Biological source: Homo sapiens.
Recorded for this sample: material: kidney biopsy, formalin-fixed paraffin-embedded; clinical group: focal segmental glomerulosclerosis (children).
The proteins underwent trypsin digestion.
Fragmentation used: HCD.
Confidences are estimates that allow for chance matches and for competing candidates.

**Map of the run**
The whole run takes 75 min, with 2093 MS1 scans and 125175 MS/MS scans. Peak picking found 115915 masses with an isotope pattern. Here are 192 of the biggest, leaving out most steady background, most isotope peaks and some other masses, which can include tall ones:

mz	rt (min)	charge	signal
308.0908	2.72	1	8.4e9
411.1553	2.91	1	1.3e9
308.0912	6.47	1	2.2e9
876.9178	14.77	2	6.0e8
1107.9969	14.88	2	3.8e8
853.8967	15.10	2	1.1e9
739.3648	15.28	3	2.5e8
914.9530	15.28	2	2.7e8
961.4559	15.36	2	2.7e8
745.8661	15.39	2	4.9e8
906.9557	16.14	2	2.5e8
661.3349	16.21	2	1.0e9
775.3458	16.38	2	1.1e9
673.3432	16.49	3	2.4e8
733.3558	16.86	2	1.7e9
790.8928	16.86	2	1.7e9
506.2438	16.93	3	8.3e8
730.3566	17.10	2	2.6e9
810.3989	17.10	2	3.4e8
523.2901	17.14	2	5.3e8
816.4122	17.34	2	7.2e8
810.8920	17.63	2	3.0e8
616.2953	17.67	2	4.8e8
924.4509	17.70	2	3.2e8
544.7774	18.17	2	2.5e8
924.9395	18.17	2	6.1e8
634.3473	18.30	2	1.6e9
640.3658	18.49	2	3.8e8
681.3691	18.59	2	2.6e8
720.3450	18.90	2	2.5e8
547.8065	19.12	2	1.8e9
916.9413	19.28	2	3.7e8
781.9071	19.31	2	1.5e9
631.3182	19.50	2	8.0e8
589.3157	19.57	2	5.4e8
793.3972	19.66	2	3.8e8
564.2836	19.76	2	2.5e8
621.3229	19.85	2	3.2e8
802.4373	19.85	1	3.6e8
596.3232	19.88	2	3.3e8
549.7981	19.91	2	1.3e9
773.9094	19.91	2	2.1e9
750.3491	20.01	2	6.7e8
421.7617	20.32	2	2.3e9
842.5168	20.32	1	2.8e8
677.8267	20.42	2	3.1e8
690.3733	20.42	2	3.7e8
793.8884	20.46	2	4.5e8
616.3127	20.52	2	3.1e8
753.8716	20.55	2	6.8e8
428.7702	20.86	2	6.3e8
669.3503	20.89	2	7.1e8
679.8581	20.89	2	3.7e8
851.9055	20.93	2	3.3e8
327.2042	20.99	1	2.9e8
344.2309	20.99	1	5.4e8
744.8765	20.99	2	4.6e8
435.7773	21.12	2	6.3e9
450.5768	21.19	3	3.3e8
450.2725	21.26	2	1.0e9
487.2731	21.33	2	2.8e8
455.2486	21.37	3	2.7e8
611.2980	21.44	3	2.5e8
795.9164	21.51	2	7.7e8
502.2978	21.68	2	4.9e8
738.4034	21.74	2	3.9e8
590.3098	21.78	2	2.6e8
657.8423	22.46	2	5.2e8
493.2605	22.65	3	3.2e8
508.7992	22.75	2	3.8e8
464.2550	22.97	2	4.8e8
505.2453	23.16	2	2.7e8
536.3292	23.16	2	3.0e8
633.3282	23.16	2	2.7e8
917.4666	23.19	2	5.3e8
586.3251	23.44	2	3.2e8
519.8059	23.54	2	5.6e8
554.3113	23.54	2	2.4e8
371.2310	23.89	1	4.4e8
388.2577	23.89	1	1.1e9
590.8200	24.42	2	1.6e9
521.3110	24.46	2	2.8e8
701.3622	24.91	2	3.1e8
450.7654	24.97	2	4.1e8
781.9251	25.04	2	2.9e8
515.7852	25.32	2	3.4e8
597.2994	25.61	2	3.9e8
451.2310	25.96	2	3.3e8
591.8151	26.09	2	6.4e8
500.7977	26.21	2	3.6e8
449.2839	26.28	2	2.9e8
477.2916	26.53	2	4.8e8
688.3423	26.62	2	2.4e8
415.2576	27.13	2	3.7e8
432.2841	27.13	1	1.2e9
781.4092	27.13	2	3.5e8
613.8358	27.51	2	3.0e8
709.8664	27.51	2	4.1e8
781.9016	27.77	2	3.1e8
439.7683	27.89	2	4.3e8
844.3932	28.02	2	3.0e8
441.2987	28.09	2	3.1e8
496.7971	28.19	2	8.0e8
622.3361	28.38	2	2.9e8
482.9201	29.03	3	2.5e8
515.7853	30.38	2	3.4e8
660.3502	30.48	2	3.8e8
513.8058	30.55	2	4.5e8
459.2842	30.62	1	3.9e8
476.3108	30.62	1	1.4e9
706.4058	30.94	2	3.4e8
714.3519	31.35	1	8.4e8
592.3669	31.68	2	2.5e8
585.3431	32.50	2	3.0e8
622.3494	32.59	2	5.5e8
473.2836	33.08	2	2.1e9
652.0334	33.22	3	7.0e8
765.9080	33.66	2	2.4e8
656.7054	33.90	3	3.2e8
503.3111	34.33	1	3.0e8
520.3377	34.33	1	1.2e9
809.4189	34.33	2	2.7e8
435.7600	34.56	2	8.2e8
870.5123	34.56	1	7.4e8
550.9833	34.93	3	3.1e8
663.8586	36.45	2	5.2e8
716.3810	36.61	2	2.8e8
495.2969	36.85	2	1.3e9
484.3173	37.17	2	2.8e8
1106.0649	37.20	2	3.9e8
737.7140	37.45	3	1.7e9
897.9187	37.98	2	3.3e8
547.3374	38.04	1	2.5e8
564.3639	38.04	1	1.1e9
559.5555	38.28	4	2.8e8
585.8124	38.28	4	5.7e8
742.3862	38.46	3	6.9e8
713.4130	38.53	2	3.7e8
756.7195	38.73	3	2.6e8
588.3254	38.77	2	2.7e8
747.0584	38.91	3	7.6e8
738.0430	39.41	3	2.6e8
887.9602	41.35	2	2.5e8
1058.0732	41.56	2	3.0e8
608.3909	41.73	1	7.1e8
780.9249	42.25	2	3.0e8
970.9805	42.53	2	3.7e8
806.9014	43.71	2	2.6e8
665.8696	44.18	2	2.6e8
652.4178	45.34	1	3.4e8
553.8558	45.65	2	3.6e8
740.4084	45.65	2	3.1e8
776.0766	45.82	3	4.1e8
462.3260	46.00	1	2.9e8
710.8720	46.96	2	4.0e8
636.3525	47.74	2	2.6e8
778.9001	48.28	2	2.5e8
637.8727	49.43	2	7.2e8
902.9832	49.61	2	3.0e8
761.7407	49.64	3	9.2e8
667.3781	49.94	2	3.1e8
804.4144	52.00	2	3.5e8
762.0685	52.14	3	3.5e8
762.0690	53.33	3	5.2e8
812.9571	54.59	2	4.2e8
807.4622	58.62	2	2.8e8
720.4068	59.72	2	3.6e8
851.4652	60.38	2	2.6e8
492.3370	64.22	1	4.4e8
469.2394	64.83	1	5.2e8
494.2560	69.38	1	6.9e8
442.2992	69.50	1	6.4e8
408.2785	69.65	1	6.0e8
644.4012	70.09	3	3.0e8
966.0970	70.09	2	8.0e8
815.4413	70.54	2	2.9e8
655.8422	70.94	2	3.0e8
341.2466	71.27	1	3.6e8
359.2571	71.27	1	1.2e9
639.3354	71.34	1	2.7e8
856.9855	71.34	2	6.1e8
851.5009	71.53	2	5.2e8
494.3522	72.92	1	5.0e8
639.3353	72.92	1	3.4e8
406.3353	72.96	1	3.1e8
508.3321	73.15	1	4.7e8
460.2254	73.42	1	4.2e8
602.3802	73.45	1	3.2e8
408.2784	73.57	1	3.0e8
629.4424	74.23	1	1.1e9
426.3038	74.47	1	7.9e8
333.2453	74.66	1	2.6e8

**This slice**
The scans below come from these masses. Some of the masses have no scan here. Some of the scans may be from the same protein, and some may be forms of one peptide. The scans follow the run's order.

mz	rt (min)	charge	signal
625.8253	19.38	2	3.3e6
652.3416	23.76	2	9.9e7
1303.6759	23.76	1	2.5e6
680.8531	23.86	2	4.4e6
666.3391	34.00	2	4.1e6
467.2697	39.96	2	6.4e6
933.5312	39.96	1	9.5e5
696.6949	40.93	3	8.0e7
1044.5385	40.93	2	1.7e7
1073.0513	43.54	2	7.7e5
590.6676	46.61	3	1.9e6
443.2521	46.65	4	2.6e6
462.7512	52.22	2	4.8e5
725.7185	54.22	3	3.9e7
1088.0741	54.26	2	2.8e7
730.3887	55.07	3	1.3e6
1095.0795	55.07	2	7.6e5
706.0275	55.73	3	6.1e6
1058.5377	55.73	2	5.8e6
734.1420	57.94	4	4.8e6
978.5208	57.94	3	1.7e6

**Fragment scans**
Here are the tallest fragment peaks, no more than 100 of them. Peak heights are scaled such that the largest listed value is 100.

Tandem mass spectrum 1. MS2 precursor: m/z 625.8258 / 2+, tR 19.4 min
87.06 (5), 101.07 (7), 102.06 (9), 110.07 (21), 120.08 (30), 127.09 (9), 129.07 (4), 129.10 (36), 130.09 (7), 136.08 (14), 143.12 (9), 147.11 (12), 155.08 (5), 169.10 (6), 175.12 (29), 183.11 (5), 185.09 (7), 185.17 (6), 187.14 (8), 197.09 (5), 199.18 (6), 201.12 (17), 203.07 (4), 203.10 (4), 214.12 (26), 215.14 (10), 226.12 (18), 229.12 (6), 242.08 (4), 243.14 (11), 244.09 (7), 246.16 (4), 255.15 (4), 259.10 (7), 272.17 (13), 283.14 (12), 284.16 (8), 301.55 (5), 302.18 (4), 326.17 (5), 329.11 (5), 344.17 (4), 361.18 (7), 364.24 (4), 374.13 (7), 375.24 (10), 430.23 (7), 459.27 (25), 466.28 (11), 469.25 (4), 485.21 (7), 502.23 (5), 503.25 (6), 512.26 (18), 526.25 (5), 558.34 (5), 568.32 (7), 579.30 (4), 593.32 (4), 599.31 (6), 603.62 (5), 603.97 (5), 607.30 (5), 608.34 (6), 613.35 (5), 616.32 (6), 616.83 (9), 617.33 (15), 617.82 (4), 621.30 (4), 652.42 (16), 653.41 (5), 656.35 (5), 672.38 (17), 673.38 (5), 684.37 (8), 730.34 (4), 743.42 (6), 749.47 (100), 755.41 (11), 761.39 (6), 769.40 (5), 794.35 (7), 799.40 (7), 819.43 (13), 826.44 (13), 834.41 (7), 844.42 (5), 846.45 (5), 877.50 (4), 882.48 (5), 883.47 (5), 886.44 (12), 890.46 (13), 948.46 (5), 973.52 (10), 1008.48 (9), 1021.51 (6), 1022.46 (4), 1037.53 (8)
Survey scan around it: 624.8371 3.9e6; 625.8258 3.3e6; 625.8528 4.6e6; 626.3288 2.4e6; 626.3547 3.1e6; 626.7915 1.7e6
Peak assignments: {"175.12": "y1 +R", "246.16": "y2 +A", "459.27": "y4 +GK(+27.99)", "558.34": "y5 +V", "672.38": "y6 +N", "819.43": "y7 +M(+15.99)", "890.46": "y8 +A", "1037.53": "y9 +F", "214.12": "b2 +VN", "361.18": "b3 +F", "503.25": "b9(2+)", "197.09": "b2-17", "87.06": "imm. N", "120.08": "imm. F"}
Likeliest peptide: VNFAM(+15.99)NVGK(+27.99)AR
Reliability: good, 90%
Could also be: none
From: Pyruvate kinase PKM (PKM, P14618)

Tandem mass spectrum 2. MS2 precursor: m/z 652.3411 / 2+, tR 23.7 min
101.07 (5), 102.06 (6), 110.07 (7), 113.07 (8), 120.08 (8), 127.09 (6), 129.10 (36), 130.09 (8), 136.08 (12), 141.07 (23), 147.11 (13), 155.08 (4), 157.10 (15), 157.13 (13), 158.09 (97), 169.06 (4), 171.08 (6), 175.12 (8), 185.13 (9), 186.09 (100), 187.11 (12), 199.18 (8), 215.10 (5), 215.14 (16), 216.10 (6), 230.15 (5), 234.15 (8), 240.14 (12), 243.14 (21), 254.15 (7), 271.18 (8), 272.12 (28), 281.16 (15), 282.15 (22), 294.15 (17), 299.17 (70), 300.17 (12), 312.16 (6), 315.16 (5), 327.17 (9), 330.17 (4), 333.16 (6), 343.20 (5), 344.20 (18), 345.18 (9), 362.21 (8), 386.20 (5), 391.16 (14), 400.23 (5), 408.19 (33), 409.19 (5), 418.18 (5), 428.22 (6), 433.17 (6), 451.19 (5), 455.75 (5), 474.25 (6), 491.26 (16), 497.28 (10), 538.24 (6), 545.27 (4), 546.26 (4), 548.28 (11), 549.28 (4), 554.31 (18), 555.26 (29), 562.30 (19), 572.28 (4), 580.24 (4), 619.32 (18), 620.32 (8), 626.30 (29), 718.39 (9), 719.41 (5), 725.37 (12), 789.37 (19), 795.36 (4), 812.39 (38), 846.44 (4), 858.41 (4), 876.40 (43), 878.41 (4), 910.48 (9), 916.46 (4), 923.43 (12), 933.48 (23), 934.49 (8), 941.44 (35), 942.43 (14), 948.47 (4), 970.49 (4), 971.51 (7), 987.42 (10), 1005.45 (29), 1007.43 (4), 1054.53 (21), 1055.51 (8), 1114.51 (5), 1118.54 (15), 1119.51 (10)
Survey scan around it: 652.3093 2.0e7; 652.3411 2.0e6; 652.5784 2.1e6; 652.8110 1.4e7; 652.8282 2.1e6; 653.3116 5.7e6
Peak assignments: {"147.11": "y1 +K", "234.15": "y2 +S", "362.21": "y3 +Q", "548.28": "y4 +W", "619.32": "y5 +A", "718.39": "y6 +V", "846.44": "y7 +Q", "933.48": "y8 +S", "157.10": "b2 +GV", "272.12": "b3 +D", "130.09": "y1-17", "344.20": "y3-18", "345.18": "y3-17", "916.46": "y8-17", "129.10": "a2", "101.07": "imm. Q"}
Likeliest peptide: GVDVSQVAWQSK
Reliability: firm, 99%
Could also be: none
From: Ketohexokinase (KHK, P50053)
Likely also present: NALESYAFNM(+15.99)K (2+), giving b2 186.09, y2 294.15, b3 299.17, y3 408.19, b4 428.22, y4 555.26, y5 626.30, y7 876.40

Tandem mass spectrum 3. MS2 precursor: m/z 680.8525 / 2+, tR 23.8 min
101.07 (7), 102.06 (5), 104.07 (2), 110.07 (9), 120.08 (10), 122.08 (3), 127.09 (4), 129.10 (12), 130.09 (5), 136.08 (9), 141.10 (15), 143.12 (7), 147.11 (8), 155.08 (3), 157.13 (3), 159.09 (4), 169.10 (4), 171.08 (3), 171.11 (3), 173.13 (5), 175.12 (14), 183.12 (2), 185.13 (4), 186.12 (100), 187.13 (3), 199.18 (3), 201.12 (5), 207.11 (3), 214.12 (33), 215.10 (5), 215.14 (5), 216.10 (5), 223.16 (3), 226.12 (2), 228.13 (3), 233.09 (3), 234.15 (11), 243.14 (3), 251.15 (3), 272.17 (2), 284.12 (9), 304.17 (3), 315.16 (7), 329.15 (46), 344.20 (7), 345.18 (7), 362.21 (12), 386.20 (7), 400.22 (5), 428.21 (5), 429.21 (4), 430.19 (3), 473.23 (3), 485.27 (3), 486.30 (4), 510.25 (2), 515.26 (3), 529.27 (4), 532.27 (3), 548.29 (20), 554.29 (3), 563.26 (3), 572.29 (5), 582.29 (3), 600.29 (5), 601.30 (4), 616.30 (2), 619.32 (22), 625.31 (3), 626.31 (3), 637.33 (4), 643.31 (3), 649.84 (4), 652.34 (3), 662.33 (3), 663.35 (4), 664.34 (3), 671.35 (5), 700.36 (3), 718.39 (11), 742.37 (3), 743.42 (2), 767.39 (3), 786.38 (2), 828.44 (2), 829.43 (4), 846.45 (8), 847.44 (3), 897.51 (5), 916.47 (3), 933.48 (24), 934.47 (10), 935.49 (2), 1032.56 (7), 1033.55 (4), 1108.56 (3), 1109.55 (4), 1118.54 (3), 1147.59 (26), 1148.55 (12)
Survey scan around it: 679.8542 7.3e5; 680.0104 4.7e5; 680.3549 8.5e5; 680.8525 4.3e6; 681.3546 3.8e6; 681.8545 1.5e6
Relative to scan 2, the neutral mass is about 57.02 Da heavier. The peaks in common include scan 2's y1, y2, y3, y4, y5, y6, y7 and y8. Shifted by that mass: that scan's b2 to 214.12, b3 to 329.15.
Peak assignments: {"147.11": "y1 +K", "234.15": "y2 +S", "362.21": "y3 +Q", "548.29": "y4 +W", "619.32": "y5 +A", "718.39": "y6 +V", "846.45": "y7 +Q", "933.48": "y8 +S", "1032.56": "y9 +V", "1147.59": "y10 +D", "214.12": "b2 +(+57.02)-GV", "329.15": "b3 +D", "428.21": "b4 +V", "515.26": "b5 +S", "643.31": "b6 +Q", "742.37": "b7 +V", "129.10": "y1-18", "130.09": "y1-17", "344.20": "y3-18", "345.18": "y3-17", "601.30": "y5-18", "828.44": "y7-18", "829.43": "y7-17", "916.47": "y8-17", "1109.55": "b10-18", "186.12": "a2", "400.22": "a4", "143.12": "int(VA-28)", "171.11": "int(VA)", "215.10": "int(VD)", "216.10": "int(SQ)", "228.13": "int(QV)", "430.19": "int(DVSQ)", "101.07": "imm. Q", "159.09": "imm. W"}
Likeliest peptide: (+57.02)-GVDVSQVAWQSK
Reliability: fair, 70%
Could also be: none of these, speculative, 30%
From: Ketohexokinase (KHK, P50053), if the peptide is right

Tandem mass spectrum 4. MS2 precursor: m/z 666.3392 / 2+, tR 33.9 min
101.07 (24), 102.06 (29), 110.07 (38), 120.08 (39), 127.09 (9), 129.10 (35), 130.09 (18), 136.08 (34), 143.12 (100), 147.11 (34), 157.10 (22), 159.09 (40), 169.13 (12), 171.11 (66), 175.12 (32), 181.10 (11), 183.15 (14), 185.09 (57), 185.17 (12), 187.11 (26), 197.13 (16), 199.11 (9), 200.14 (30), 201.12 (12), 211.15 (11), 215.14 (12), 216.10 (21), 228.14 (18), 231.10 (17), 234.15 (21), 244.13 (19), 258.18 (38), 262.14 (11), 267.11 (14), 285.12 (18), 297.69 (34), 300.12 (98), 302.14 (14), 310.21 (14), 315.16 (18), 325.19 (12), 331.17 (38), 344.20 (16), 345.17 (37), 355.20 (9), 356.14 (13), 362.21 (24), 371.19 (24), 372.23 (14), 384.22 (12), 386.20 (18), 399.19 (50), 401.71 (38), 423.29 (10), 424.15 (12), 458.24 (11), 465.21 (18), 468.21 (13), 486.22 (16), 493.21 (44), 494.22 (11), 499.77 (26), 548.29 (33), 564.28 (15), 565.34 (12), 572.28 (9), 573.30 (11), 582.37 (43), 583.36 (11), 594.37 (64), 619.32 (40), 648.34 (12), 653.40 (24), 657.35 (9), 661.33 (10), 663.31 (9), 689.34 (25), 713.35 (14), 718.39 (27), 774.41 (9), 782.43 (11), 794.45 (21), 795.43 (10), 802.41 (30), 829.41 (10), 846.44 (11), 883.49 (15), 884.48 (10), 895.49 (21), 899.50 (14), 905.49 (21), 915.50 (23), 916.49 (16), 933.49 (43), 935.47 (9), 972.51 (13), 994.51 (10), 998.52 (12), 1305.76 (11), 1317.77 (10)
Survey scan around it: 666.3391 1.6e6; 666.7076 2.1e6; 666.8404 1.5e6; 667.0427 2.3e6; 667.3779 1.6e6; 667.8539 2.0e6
Compared with scan 2, the neutral mass is about 28.00 Da heavier. The peaks in common include that scan's y1, y2, y3, y4, y5, y6, y7 and y8. Shifted by that mass: scan 2's b2 to 185.09, b3 to 300.12.
Peak assignments: {"147.11": "y1 +K", "234.15": "y2 +S", "362.21": "y3 +Q", "548.29": "y4 +W", "619.32": "y5 +A", "718.39": "y6 +V", "846.44": "y7 +Q", "933.49": "y8 +S", "185.09": "b2 +(+27.99)-GV", "300.12": "b3 +D", "399.19": "b4 +V", "486.22": "b5 +S", "713.35": "b7 +QV", "129.10": "y1-18", "130.09": "y1-17", "344.20": "y3-18", "829.41": "y7-17", "458.24": "y8-18(2+)", "468.21": "b5-18", "157.10": "a2", "371.19": "a4", "101.07": "imm. Q", "159.09": "imm. W"}
Likeliest peptide: (+27.99)-GVDVSQVAWQSK
Reliability: good, 90%
Could also be: none
From: Ketohexokinase (KHK, P50053)

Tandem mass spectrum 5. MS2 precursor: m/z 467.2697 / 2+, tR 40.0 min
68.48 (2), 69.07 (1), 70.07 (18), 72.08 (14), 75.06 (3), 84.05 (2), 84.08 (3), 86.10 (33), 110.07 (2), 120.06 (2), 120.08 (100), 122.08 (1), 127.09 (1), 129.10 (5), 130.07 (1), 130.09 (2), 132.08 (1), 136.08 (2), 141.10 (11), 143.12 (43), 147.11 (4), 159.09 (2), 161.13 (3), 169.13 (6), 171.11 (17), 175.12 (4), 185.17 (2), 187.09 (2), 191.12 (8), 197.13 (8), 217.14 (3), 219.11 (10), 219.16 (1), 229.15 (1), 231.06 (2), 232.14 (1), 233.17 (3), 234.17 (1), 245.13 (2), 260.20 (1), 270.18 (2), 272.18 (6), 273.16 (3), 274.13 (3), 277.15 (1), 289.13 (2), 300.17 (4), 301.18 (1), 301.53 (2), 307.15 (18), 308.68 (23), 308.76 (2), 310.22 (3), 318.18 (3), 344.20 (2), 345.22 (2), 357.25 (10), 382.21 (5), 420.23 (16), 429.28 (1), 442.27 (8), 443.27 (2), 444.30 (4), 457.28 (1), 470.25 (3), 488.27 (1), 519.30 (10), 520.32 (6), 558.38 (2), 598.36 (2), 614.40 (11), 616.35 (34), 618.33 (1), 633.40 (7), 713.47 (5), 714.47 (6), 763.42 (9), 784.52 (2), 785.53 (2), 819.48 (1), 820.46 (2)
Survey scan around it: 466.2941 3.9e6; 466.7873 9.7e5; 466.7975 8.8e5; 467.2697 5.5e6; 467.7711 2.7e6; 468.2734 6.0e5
Peak assignments: {"147.11": "y1 +K", "307.15": "y2 +C(+57.02)", "420.23": "y3 +L", "519.30": "y4 +V", "616.35": "y5 +P", "308.68": "y5(2+)", "763.42": "y6 +F", "382.21": "y6(2+)", "171.11": "b2 +GI", "318.18": "b3 +F", "129.10": "y1-18", "130.09": "y1-17", "289.13": "y2-18", "300.17": "b3-18", "143.12": "a2", "169.13": "int(PV-28)", "197.13": "int(PV)", "274.13": "int(LC(+57.02))", "310.22": "int(PVL)", "344.20": "int(FPV)", "457.28": "int(IFPV)", "70.07": "imm. P", "72.08": "imm. V", "84.08": "imm. K-17", "86.10": "imm. L/I", "120.08": "imm. F"}
Likeliest peptide: GIFPVLC(+57.02)K
Reliability: firm, 99%
Could also be: none
From: Pyruvate kinase PKM (PKM, P14618)

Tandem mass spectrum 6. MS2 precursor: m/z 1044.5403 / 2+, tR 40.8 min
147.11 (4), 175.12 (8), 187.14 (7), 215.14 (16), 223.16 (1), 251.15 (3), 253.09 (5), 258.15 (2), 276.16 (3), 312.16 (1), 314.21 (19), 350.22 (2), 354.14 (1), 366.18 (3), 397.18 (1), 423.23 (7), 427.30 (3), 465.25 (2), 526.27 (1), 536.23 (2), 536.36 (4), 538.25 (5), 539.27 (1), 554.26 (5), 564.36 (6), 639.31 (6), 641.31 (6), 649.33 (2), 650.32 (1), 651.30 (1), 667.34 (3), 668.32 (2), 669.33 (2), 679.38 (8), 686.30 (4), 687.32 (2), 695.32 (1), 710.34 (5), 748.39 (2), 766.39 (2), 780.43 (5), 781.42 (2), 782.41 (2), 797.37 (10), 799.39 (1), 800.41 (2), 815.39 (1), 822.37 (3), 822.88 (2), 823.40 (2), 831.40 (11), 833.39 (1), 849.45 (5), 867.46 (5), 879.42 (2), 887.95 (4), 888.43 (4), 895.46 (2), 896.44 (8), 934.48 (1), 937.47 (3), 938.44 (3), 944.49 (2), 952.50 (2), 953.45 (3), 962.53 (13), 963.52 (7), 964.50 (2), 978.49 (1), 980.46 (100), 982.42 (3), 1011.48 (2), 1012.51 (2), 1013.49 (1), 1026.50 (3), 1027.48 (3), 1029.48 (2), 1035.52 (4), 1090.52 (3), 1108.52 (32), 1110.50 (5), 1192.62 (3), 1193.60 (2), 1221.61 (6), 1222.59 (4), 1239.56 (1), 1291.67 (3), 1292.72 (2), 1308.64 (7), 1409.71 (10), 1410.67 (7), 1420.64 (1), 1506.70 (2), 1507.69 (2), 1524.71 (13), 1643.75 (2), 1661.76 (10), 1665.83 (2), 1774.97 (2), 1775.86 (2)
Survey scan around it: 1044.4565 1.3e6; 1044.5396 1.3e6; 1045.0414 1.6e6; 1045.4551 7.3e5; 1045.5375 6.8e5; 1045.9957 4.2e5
Peak assignments: {"147.11": "y1 +K", "276.16": "y2 +E", "423.23": "y3 +F", "538.25": "y4 +D", "639.31": "y5 +T", "710.34": "y6 +A", "797.37": "y7 +S", "896.44": "y8 +V", "1108.52": "y10 +PD", "1221.61": "y11 +L", "1308.64": "y12 +S", "1524.71": "y14 +DT", "1661.76": "y15 +H", "831.40": "y15(2+)", "937.47": "y17(2+) +VL", "215.14": "b2 +TI", "314.21": "b3 +V", "427.30": "b4 +L", "564.36": "b5 +H", "679.38": "b6 +D", "780.43": "b7 +T", "867.46": "b8 +S", "1192.62": "b11 +LPD", "1291.67": "b12 +V", "1665.83": "b16", "258.15": "y2-18", "879.42": "y8-17", "1090.52": "y10-18", "1506.70": "y14-18", "1507.69": "y14-17", "1643.75": "y15-18", "822.37": "y15-18(2+)", "822.88": "y15-17(2+)", "849.45": "b8-18", "962.53": "b9-18", "187.14": "a2", "536.36": "a5", "1035.52": "precursor-18(2+)", "223.16": "int(LH-28)", "251.15": "int(LH)", "253.09": "int(HD)", "312.16": "int(PDV)", "350.22": "int(VLH)", "354.14": "int(HDT)", "366.18": "int(LHD)", "465.25": "int(VLHD)"}
Likeliest peptide: TIVLHDTSLPDVSATDFEK
Reliability: firm, 99%
Could also be: none
From: Ketohexokinase (KHK, P50053)

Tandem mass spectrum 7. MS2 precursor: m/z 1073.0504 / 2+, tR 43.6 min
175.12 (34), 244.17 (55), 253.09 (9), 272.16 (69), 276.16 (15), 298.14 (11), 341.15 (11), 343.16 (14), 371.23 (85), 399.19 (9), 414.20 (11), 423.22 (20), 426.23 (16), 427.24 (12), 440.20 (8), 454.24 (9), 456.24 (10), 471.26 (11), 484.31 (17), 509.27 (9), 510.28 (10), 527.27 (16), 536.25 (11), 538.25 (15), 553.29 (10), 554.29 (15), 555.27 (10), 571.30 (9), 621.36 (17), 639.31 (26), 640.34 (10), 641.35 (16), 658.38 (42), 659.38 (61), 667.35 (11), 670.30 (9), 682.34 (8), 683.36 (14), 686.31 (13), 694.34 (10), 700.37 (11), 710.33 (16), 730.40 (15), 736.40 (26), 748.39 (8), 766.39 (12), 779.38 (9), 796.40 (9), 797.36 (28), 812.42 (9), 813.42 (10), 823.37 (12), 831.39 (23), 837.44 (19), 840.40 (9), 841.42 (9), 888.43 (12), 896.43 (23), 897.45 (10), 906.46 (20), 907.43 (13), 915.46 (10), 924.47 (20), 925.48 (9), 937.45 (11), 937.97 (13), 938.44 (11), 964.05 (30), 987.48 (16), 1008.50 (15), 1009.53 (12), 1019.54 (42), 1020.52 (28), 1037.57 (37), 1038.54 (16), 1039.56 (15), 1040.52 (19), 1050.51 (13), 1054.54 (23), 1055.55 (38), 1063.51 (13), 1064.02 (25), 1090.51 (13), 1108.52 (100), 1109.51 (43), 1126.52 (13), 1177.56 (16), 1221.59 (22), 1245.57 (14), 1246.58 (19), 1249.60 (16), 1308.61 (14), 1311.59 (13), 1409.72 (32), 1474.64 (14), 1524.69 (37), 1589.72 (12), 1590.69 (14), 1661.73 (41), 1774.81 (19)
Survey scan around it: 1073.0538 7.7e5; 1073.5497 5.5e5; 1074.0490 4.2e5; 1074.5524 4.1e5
Relative to scan 6, this peptide measures about 57.02 Da heavier. Shared peaks include scan 6's y7, y8, y10, y11, y12, y14, y15(2+) and y17(2+). Moved by the same mass: that scan's b2 to 272.16, b3 to 371.23, b4 to 484.31, b6 to 736.40, b7 to 837.44.
Peak assignments: {"276.16": "y2 +EK", "423.22": "y3 +F", "538.25": "y4 +D", "639.31": "y5 +T", "710.33": "y6 +A", "797.36": "y7 +S", "896.43": "y8 +V", "1108.52": "y10 +PD", "1221.59": "y11 +L", "1308.61": "y12 +S", "1524.69": "y14 +DT", "831.39": "y15(2+) +H", "937.45": "y17(2+) +VL", "272.16": "b2 +(+57.02)-TI", "371.23": "b3 +V", "484.31": "b4 +L", "621.36": "b5 +H", "736.40": "b6 +D", "837.44": "b7 +T", "924.47": "b8 +S", "1037.57": "b9 +L", "1090.51": "y10-18", "906.46": "b8-18", "1019.54": "b9-18", "510.28": "b9-18(2+)", "244.17": "a2", "1064.02": "precursor-18(2+)", "253.09": "int(HD)", "399.19": "int(PDVS)"}
Likeliest peptide: (+57.02)-TIVLHDTSLPDVSATDFEK
Reliability: fair, 75%
Could also be: none of these, speculative, 25%
From: Ketohexokinase (KHK, P50053), if the peptide is right

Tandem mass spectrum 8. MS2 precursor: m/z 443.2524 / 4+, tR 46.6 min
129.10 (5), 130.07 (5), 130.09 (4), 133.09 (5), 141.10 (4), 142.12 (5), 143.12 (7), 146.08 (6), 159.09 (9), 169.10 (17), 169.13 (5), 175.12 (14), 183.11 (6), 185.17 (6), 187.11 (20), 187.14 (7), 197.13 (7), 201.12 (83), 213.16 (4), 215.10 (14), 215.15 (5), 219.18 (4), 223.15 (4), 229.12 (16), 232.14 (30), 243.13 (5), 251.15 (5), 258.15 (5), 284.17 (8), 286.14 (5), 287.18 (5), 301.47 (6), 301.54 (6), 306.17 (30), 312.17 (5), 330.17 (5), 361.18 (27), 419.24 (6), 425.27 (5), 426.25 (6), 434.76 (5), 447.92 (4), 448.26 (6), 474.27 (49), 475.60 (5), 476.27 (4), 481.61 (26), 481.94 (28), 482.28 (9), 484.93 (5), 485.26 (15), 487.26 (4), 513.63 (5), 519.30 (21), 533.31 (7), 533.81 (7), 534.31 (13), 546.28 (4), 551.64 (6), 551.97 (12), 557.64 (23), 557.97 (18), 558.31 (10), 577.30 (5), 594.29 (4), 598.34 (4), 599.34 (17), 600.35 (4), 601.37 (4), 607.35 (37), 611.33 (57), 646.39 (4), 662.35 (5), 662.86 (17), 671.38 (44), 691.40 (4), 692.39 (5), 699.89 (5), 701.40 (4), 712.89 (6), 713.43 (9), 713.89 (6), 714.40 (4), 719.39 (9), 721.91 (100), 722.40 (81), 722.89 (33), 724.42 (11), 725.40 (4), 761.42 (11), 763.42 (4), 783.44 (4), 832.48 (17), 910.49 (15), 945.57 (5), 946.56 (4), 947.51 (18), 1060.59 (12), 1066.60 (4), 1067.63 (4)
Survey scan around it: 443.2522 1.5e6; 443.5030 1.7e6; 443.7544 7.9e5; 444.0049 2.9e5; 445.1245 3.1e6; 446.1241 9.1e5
Peak assignments: {"175.12": "y1 +R", "232.14": "y2 +G", "361.18": "y3 +E", "474.27": "y4 +I", "611.33": "y5 +H", "306.17": "y5(2+)", "724.42": "y6 +I", "910.49": "y7 +W", "533.81": "y8(2+) +K(+28.03)", "607.35": "y9(2+) +F", "671.38": "y10(2+) +Q", "447.92": "y10(3+)", "721.91": "y11(2+) +T", "481.61": "y11(3+)", "519.30": "y12(3+) +L", "557.64": "y13(3+) +D", "215.10": "b2 +VD", "598.34": "y9-18(2+)", "662.86": "y10-17(2+)", "712.89": "y11-18(2+)", "761.42": "b12-17(2+)", "187.11": "a2", "201.12": "int(DL-28)", "229.12": "int(DL)", "243.13": "int(IE)", "330.17": "int(DLT)", "533.31": "int(TQFK(+28.03))", "159.09": "imm. W", "448.26": "y10(3+) isotope", "481.94": "y11(3+) isotope"}
Likeliest peptide: VDLTQFK(+28.03)WIHIEGR
Reliability: good, 90%
Could also be: none
From: Ketohexokinase (KHK, P50053)

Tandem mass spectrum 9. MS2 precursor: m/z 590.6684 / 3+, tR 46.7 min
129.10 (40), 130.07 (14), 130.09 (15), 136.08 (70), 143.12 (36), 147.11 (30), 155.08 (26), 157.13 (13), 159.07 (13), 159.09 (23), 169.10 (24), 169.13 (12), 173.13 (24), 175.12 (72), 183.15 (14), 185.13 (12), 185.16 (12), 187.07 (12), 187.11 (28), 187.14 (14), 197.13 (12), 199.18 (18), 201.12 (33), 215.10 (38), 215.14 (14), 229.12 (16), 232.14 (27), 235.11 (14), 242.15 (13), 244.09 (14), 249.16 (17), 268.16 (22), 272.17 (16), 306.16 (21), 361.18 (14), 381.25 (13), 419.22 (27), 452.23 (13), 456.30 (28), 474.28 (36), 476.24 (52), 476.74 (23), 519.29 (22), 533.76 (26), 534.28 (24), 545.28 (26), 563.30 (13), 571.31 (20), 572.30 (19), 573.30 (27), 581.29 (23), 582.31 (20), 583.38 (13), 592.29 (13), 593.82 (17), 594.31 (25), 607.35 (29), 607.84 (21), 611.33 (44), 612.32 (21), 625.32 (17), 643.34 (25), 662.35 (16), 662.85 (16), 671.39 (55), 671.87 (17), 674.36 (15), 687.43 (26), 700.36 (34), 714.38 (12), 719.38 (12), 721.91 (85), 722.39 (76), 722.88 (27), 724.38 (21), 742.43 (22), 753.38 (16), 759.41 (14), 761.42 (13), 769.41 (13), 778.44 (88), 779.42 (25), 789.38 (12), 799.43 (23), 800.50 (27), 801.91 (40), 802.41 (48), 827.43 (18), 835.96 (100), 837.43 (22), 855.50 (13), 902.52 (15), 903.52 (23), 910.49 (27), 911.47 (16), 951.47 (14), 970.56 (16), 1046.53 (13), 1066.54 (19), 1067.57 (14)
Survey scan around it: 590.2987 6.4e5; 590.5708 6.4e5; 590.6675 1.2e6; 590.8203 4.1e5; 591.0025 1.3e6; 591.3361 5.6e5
The same neutral mass as scan 8, in a different charge state and at about the same time. Shared peaks include scan 8's y3, y4, y5, y5(2+), y7, y9(2+), y10(2+) and y11(2+).
Peak assignments: {"175.12": "y1 +R", "232.14": "y2 +G", "361.18": "y3 +E", "474.28": "y4 +I", "611.33": "y5 +H", "306.16": "y5(2+)", "910.49": "y7 +WI", "607.35": "y9(2+) +FK(+28.03)", "671.39": "y10(2+) +Q", "721.91": "y11(2+) +T", "778.44": "y12(2+) +L", "835.96": "y13(2+) +D", "215.10": "b2 +VD", "662.85": "y10-17(2+)", "827.43": "y13-17(2+)", "761.42": "b12-17(2+)", "187.11": "a2", "456.30": "int(K(+28.03)WI)", "159.09": "imm. W"}
Likeliest peptide: VDLTQFK(+28.03)WIHIEGR
Reliability: good, 85%
Could also be: none of these, speculative, 15%
From: Ketohexokinase (KHK, P50053)

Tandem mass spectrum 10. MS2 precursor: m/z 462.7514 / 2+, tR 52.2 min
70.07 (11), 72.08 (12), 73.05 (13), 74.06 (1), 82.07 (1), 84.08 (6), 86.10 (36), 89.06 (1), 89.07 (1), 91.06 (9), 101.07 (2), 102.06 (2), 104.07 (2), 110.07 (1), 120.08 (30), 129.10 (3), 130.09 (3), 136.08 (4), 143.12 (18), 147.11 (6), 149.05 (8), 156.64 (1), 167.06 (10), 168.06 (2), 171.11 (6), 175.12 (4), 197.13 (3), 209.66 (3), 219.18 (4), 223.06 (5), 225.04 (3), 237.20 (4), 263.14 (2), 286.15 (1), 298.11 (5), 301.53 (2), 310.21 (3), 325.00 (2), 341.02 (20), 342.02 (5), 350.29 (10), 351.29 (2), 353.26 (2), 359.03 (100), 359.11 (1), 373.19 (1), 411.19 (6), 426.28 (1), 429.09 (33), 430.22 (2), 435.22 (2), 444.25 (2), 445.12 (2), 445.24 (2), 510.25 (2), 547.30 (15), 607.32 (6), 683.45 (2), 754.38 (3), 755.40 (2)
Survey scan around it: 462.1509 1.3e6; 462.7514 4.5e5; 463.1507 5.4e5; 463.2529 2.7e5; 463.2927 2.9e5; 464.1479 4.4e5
Peak assignments: {"147.11": "y1 +K", "298.11": "y2 +C(+47.98)", "411.19": "y3 +L", "754.38": "y6 +FPV", "171.11": "b2 +GI", "129.10": "y1-18", "130.09": "y1-17", "143.12": "a2", "310.21": "int(PVL)", "70.07": "imm. P", "72.08": "imm. V", "84.08": "imm. K-17", "86.10": "imm. L/I", "120.08": "imm. F"}
Likeliest peptide: GIFPVLC(+47.98)K
Reliability: tentative, 40%
Could also be: none of these, tentative, 60%
From: Pyruvate kinase PKM (PKM, P14618), if the peptide is right

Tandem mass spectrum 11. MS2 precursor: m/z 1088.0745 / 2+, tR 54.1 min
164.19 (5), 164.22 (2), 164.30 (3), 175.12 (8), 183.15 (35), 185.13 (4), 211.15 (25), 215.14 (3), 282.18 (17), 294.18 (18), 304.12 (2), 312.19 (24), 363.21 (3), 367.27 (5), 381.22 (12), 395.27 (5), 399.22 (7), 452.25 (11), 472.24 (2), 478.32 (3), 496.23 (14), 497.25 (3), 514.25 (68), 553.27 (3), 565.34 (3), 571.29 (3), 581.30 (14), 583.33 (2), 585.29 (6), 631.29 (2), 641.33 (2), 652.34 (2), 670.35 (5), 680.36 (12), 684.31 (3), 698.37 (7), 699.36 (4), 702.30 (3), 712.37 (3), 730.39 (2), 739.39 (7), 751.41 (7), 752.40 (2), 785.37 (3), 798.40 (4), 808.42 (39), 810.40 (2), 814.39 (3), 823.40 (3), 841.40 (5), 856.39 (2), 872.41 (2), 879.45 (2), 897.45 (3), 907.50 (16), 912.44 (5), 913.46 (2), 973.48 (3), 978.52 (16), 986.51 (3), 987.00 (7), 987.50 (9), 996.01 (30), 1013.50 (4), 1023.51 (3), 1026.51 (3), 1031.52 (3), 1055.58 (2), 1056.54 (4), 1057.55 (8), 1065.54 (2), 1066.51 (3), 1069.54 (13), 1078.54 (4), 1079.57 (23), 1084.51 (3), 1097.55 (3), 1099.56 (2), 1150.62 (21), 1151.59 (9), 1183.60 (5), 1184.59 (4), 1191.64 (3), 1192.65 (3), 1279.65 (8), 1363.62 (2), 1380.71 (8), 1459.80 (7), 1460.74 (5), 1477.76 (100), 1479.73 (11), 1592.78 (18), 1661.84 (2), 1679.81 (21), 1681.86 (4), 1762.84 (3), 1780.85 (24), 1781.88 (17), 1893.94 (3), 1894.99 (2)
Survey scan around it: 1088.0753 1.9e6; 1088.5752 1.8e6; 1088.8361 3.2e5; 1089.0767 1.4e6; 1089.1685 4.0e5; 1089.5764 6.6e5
Peak assignments: {"294.18": "y2 +FK", "381.22": "y3 +S", "452.25": "y4 +A", "581.30": "y5 +E", "680.36": "y6 +V", "751.41": "y7 +A", "808.42": "y8 +G", "907.50": "y9 +V", "978.52": "y10 +A", "1079.57": "y11 +T", "1150.62": "y12 +A", "1279.65": "y13 +E", "1380.71": "y14 +T", "1477.76": "y15 +P", "739.39": "y15(2+)", "1592.78": "y16 +D", "1679.81": "y17 +S", "1780.85": "y18 +T", "1893.94": "y19 +I", "996.01": "y20(2+) +P", "1031.52": "y21(2+) +A", "185.13": "b2 +LA", "282.18": "b3 +P", "395.27": "b4 +I", "698.37": "b7 +TSD", "363.21": "y3-18", "1460.74": "y15-17", "730.39": "y15-18(2+)", "1762.84": "y18-18", "987.00": "y20-18(2+)", "987.50": "y20-17(2+)", "565.34": "b6-18", "1078.54": "b11-18", "367.27": "a4", "183.15": "int(PI-28)", "211.15": "int(PI)", "215.14": "int(IT)", "304.12": "int(TSD)", "312.19": "int(PIT)", "514.25": "int(PITSD)"}
Likeliest peptide: LAPITSDPTEATAVGAVEASFK
Reliability: firm, 99%
Could also be: none
From: Pyruvate kinase PKM (PKM, P14618)

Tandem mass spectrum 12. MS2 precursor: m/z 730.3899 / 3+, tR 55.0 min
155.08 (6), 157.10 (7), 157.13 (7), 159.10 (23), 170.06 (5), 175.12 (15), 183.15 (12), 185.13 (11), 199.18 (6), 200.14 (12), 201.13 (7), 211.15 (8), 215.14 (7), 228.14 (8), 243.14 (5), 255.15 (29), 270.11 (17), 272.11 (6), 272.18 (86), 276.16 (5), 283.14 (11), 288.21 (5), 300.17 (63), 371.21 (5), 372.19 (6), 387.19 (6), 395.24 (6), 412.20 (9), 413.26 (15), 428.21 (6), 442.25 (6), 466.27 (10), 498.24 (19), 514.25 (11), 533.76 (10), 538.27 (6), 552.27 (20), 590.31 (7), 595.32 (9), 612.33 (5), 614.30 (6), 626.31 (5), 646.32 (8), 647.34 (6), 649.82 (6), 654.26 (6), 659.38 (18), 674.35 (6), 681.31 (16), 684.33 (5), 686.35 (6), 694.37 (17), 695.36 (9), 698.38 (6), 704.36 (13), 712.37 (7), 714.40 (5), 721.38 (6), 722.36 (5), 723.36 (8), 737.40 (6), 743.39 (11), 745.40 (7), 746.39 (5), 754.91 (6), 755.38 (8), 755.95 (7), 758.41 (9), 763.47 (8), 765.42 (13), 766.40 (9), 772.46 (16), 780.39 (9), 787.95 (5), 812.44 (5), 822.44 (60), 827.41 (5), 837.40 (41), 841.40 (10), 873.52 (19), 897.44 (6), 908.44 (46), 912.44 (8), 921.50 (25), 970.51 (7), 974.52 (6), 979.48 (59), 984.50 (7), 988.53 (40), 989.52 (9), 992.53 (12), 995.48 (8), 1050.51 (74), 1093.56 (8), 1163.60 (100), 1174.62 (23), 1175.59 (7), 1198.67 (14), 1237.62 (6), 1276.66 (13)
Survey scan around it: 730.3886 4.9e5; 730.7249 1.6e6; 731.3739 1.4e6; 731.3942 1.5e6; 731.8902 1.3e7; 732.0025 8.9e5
Peak assignments: {"466.27": "y4", "694.37": "y6 +VE", "765.42": "y7 +A", "822.44": "y8 +G", "921.50": "y9 +V", "992.53": "y10 +A", "647.34": "y13(2+) +EAT", "746.39": "y15(2+) +PT", "185.13": "b2 +LA", "698.38": "b7", "974.52": "y10-18", "1276.66": "y13-17", "737.40": "y15-18(2+)", "157.13": "a2"}
Likeliest peptide: LAPITSDPTEATAVGAVEASFK(+14.02)
Reliability: speculative, 30%
Could also be: LAPITSDPTEATAVGAVE(+14.02)ASFK, speculative, 5%; none of these, fair, 65%
From: Pyruvate kinase PKM (PKM, P14618), if the peptide is right

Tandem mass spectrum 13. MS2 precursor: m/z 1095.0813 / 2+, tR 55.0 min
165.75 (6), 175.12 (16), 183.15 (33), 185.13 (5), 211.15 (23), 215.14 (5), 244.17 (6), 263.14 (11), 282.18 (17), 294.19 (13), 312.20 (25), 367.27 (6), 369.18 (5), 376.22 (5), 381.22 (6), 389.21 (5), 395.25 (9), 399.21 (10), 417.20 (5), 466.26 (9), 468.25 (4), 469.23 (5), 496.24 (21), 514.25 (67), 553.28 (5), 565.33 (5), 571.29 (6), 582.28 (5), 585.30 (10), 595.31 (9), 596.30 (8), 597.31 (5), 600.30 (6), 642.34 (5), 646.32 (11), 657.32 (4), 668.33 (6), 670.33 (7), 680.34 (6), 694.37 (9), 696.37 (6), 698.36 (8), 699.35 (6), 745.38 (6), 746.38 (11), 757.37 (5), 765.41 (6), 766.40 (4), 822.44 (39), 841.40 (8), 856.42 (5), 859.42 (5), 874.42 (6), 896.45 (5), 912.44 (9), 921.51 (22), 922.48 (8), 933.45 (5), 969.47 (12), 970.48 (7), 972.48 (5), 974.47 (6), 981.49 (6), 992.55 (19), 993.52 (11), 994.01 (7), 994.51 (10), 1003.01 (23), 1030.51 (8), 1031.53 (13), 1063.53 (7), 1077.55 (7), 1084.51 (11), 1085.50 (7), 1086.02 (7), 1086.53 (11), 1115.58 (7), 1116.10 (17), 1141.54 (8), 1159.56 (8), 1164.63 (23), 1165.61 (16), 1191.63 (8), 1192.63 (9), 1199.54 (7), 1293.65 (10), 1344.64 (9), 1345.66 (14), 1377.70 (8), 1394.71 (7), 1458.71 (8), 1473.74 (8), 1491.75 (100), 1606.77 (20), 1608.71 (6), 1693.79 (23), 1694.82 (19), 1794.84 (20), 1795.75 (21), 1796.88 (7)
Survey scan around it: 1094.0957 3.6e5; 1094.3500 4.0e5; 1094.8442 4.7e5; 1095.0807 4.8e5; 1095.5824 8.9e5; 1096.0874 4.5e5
Against scan 11, the neutral mass is about 14.01 Da heavier. The peaks in common include scan 11's b2, b3, b7, y2 and y3. Moved by the same mass: scan 11's y5 to 595.31, y6 to 694.37, y7 to 765.41, y8 to 822.44, y9 to 921.51.
Peak assignments: {"294.19": "y2 +FK", "381.22": "y3 +S", "595.31": "y5 +E(+14.02)A", "694.37": "y6 +V", "765.41": "y7 +A", "822.44": "y8 +G", "921.51": "y9 +V", "992.55": "y10 +A", "1164.63": "y12 +AT", "1293.65": "y13 +E", "1394.71": "y14 +T", "1491.75": "y15 +P", "746.38": "y15(2+)", "1606.77": "y16 +D", "1693.79": "y17 +S", "1003.01": "y20(2+) +PIT", "185.13": "b2 +LA", "282.18": "b3 +P", "698.36": "b7", "1377.70": "y14-17", "1473.74": "y15-18", "994.01": "y20-18(2+)", "994.51": "y20-17(2+)", "565.33": "b6-18"}
Likeliest peptide: LAPITSDPTEATAVGAVE(+14.02)ASFK
Reliability: fair, 65%
Could also be: LAPITSDPTEATAVGAVEASFK(+14.02), speculative, 5%; none of these, speculative, 30%
From: Pyruvate kinase PKM (PKM, P14618), if the peptide is right

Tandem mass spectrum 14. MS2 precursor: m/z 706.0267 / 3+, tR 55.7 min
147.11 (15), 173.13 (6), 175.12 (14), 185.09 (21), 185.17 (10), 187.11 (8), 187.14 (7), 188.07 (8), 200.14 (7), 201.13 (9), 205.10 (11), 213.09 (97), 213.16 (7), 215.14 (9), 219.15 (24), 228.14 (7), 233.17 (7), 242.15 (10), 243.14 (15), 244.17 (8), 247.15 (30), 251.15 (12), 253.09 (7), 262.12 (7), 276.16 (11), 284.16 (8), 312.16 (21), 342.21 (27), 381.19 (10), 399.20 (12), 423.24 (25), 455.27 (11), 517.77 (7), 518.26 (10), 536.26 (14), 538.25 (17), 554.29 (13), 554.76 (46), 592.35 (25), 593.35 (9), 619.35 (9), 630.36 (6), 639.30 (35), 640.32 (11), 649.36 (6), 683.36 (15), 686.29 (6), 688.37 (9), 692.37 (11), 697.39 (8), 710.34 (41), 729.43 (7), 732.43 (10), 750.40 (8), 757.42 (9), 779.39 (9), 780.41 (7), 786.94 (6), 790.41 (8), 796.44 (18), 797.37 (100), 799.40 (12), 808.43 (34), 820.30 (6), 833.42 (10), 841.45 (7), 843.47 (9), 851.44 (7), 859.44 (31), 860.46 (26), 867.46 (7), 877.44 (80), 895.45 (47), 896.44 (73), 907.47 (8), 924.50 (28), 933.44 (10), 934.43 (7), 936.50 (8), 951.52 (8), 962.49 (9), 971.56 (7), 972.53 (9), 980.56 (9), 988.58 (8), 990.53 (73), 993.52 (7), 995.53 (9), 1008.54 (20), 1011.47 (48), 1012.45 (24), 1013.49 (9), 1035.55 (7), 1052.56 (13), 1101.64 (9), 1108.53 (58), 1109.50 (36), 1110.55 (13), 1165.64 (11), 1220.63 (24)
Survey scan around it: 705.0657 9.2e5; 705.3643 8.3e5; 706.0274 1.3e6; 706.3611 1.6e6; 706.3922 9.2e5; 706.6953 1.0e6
Against scan 6, this peptide measures about 27.99 Da heavier. Shared peaks include scan 6's y1, y2, y4, y5, y6, y7, y8 and y10. Moved by the same mass: scan 6's b2 to 243.14, b3 to 342.21, b5 to 592.35, b7 to 808.43, b8 to 895.45.
Peak assignments: {"147.11": "y1 +K", "276.16": "y2 +E", "538.25": "y4 +DF", "639.30": "y5 +T", "710.34": "y6 +A", "797.37": "y7 +S", "896.44": "y8 +V", "1011.47": "y9 +D", "1108.53": "y10 +P", "554.76": "y10(2+)", "243.14": "b2 +(+27.99)-TI", "342.21": "b3 +V", "592.35": "b5 +LH", "808.43": "b7 +DT", "895.45": "b8 +S", "1008.54": "b9 +L", "1220.63": "b11 +PD", "790.41": "b7-18", "877.44": "b8-18", "990.53": "b9-18", "215.14": "a2", "867.46": "a8", "173.13": "int(SL-28)", "185.09": "int(PD-28)", "185.17": "int(IV-28)", "187.11": "int(VS)", "201.13": "int(SL)", "213.09": "int(PD)", "213.16": "int(IV)", "251.15": "int(LH)", "253.09": "int(HD)", "312.16": "int(PDV)"}
Likeliest peptide: (+27.99)-TIVLHDTSLPDVSATDFEK
Reliability: good, 85%
Could also be: none of these, speculative, 15%
From: Ketohexokinase (KHK, P50053)

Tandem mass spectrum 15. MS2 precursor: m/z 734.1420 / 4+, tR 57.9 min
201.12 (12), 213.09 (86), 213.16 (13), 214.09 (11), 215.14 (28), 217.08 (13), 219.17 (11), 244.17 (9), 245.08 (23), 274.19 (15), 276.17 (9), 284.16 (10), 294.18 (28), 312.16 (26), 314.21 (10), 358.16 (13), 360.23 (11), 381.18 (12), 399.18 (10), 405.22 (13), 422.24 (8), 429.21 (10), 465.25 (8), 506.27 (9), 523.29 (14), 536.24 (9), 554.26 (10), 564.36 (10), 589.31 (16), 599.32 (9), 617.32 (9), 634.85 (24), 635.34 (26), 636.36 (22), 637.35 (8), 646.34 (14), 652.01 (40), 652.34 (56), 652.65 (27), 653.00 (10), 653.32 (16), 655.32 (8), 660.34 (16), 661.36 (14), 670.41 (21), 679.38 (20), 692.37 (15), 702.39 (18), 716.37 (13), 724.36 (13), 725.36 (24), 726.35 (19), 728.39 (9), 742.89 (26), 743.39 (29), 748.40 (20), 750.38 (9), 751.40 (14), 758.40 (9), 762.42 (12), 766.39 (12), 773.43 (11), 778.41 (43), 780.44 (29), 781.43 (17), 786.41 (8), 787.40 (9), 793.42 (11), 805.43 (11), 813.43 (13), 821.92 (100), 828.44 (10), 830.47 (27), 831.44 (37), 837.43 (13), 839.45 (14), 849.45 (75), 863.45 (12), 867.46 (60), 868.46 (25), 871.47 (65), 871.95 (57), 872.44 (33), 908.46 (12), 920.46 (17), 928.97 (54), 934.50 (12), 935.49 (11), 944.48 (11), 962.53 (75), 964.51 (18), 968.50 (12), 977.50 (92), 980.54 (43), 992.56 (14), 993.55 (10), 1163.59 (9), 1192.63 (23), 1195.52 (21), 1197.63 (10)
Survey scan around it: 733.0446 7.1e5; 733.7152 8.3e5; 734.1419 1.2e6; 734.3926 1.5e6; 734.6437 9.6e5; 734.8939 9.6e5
Relative to scan 6, this peptide measures about 845.47 Da heavier. Recurring here: scan 6's b2, b3, b5, b6, b7, b8 and b11.
Peak assignments: {"294.18": "y2 +FK", "422.24": "y3 +Q", "523.29": "y4 +T", "751.40": "y6 +DL", "634.85": "y10(2+)", "692.37": "y11(2+) +D", "742.89": "y12(2+) +T", "778.41": "y13(2+) +A", "821.92": "y14(2+) +S", "871.47": "y15(2+) +V", "928.97": "y16(2+) +D", "977.50": "y17(2+) +P", "652.01": "y17(3+)", "215.14": "b2 +TI", "314.21": "b3 +V", "564.36": "b5 +LH", "679.38": "b6 +D", "780.44": "b7 +T", "867.46": "b8 +S", "980.54": "b9 +L", "1192.63": "b11 +PD", "646.34": "b12(2+) +V", "728.39": "b20(3+)", "405.22": "y3-17", "506.27": "y4-17", "813.43": "y14-17(2+)", "920.46": "y16-17(2+)", "968.50": "y17-18(2+)", "661.36": "b6-18", "762.42": "b7-18", "849.45": "b8-18", "962.53": "b9-18", "637.35": "b12-18(2+)", "716.37": "b14-18(2+)", "1197.63": "b22-17(2+)", "201.12": "int(SL)", "213.09": "int(PD)", "213.16": "int(IV)", "217.08": "int(DT)", "312.16": "int(PDV)", "465.25": "int(VLHD)", "743.39": "y12(2+) isotope"}
Likeliest peptide: TIVLHDTSLPDVSATDFEK(+14.02)VDLTQFK
Reliability: tentative, 60%
Could also be: TIVLHDTSLPDVSATDFE(+14.02)KVDLTQFK, speculative, 25%; none of these, speculative, 15%
From: Ketohexokinase (KHK, P50053)

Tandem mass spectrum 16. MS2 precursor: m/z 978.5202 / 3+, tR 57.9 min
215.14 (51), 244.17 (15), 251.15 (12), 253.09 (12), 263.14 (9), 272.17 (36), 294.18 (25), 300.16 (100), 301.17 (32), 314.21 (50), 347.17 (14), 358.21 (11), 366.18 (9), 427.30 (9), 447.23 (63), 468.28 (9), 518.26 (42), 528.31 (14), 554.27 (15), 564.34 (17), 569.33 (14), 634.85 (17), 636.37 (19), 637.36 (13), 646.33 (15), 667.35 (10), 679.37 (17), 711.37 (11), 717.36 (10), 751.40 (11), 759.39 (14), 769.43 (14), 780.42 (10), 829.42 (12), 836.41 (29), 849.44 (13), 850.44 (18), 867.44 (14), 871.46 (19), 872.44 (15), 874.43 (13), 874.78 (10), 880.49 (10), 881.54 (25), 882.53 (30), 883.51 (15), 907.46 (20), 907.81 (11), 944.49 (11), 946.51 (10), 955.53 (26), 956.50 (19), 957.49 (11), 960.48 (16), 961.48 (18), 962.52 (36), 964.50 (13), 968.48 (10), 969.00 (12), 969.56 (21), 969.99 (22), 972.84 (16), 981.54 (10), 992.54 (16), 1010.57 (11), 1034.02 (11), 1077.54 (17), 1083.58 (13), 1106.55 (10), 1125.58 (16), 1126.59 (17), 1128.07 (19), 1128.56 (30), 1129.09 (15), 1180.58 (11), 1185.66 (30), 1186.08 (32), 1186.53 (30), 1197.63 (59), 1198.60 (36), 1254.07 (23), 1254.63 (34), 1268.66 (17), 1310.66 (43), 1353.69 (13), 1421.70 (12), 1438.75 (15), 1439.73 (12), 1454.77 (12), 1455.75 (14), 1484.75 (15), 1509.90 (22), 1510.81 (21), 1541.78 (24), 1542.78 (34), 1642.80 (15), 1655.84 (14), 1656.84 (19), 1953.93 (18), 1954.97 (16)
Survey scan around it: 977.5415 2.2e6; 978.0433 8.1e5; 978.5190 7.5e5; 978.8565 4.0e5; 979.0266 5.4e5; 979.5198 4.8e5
Compared with scan 6, this peptide measures about 845.47 Da heavier. The peaks in common include that scan's b2, b3, b4, b6 and b7. Shifted by that mass: that scan's y5 to 1484.75 (y12 here).
Peak assignments: {"294.18": "y2 +FK", "636.37": "y5 +LTQ", "751.40": "y6 +D", "634.85": "y10(2+)", "1484.75": "y12 +TD", "1642.80": "y14 +SA", "871.46": "y15(2+) +V", "1034.02": "y18(2+) +LPD", "1077.54": "y19(2+) +S", "1128.07": "y20(2+) +T", "1310.66": "y23(2+) +LHD", "215.14": "b2 +TI", "314.21": "b3 +V", "427.30": "b4 +L", "679.37": "b6 +HD", "780.42": "b7 +T", "968.48": "y17-18(2+)", "969.00": "y17-17(2+)", "849.44": "b8-18", "962.52": "b9-18", "1197.63": "b22-17(2+)", "972.84": "precursor-17(3+)", "366.18": "int(LHD)"}
Likeliest peptide: TIVLHDTSLPDVSATDFEK(+14.02)VDLTQFK
Reliability: tentative, 60%
Could also be: TIVLHDTSLPDVSATDFE(+14.02)KVDLTQFK, speculative, 20%; none of these, speculative, 20%
From: Ketohexokinase (KHK, P50053)

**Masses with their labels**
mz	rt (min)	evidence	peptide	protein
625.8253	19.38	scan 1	VNFAM(+15.99)NVGK(+27.99)AR	PKM
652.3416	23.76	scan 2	GVDVSQVAWQSK	KHK
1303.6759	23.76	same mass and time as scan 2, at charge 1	GVDVSQVAWQSK	KHK
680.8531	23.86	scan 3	(+57.02)-GVDVSQVAWQSK (uncertain)	KHK, if the peptide is right
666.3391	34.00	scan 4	(+27.99)-GVDVSQVAWQSK	KHK
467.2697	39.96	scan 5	GIFPVLC(+57.02)K	PKM
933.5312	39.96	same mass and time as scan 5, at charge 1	GIFPVLC(+57.02)K	PKM
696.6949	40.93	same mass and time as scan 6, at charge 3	TIVLHDTSLPDVSATDFEK	KHK
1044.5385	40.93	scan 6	TIVLHDTSLPDVSATDFEK	KHK
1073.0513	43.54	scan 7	(+57.02)-TIVLHDTSLPDVSATDFEK (uncertain)	KHK, if the peptide is right
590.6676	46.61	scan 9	VDLTQFK(+28.03)WIHIEGR	KHK
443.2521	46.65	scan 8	VDLTQFK(+28.03)WIHIEGR	KHK
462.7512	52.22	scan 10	GIFPVLC(+47.98)K (only a guess)	PKM, if the peptide is right
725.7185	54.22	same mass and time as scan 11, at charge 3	LAPITSDPTEATAVGAVEASFK	PKM
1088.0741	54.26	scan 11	LAPITSDPTEATAVGAVEASFK	PKM
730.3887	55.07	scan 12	LAPITSDPTEATAVGAVEASFK(+14.02) (only a guess)	PKM, if the peptide is right
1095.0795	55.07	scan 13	LAPITSDPTEATAVGAVE(+14.02)ASFK (uncertain)	PKM, if the peptide is right
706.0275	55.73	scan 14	(+27.99)-TIVLHDTSLPDVSATDFEK	KHK
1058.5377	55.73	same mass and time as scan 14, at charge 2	(+27.99)-TIVLHDTSLPDVSATDFEK	KHK
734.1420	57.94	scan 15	TIVLHDTSLPDVSATDFEK(+14.02)VDLTQFK (site uncertain)	KHK
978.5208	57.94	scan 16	TIVLHDTSLPDVSATDFEK(+14.02)VDLTQFK (site uncertain)	KHK

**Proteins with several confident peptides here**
- Scans 1, 5 and 11: 3 peptides of Pyruvate kinase PKM (PKM, P14618). These scans cover residues 401-422, 468-475 and 490-500 of its 531 residues. Scans 10, 12 and 13 may belong here too.
- Scans 2, 4, 6, 8, 9, 14, 15 and 16: 4 peptides of Ketohexokinase (KHK, P50053). These scans cover residues 80-91 and 109-141 of its 298 residues. Scans 3 and 7 may belong here too.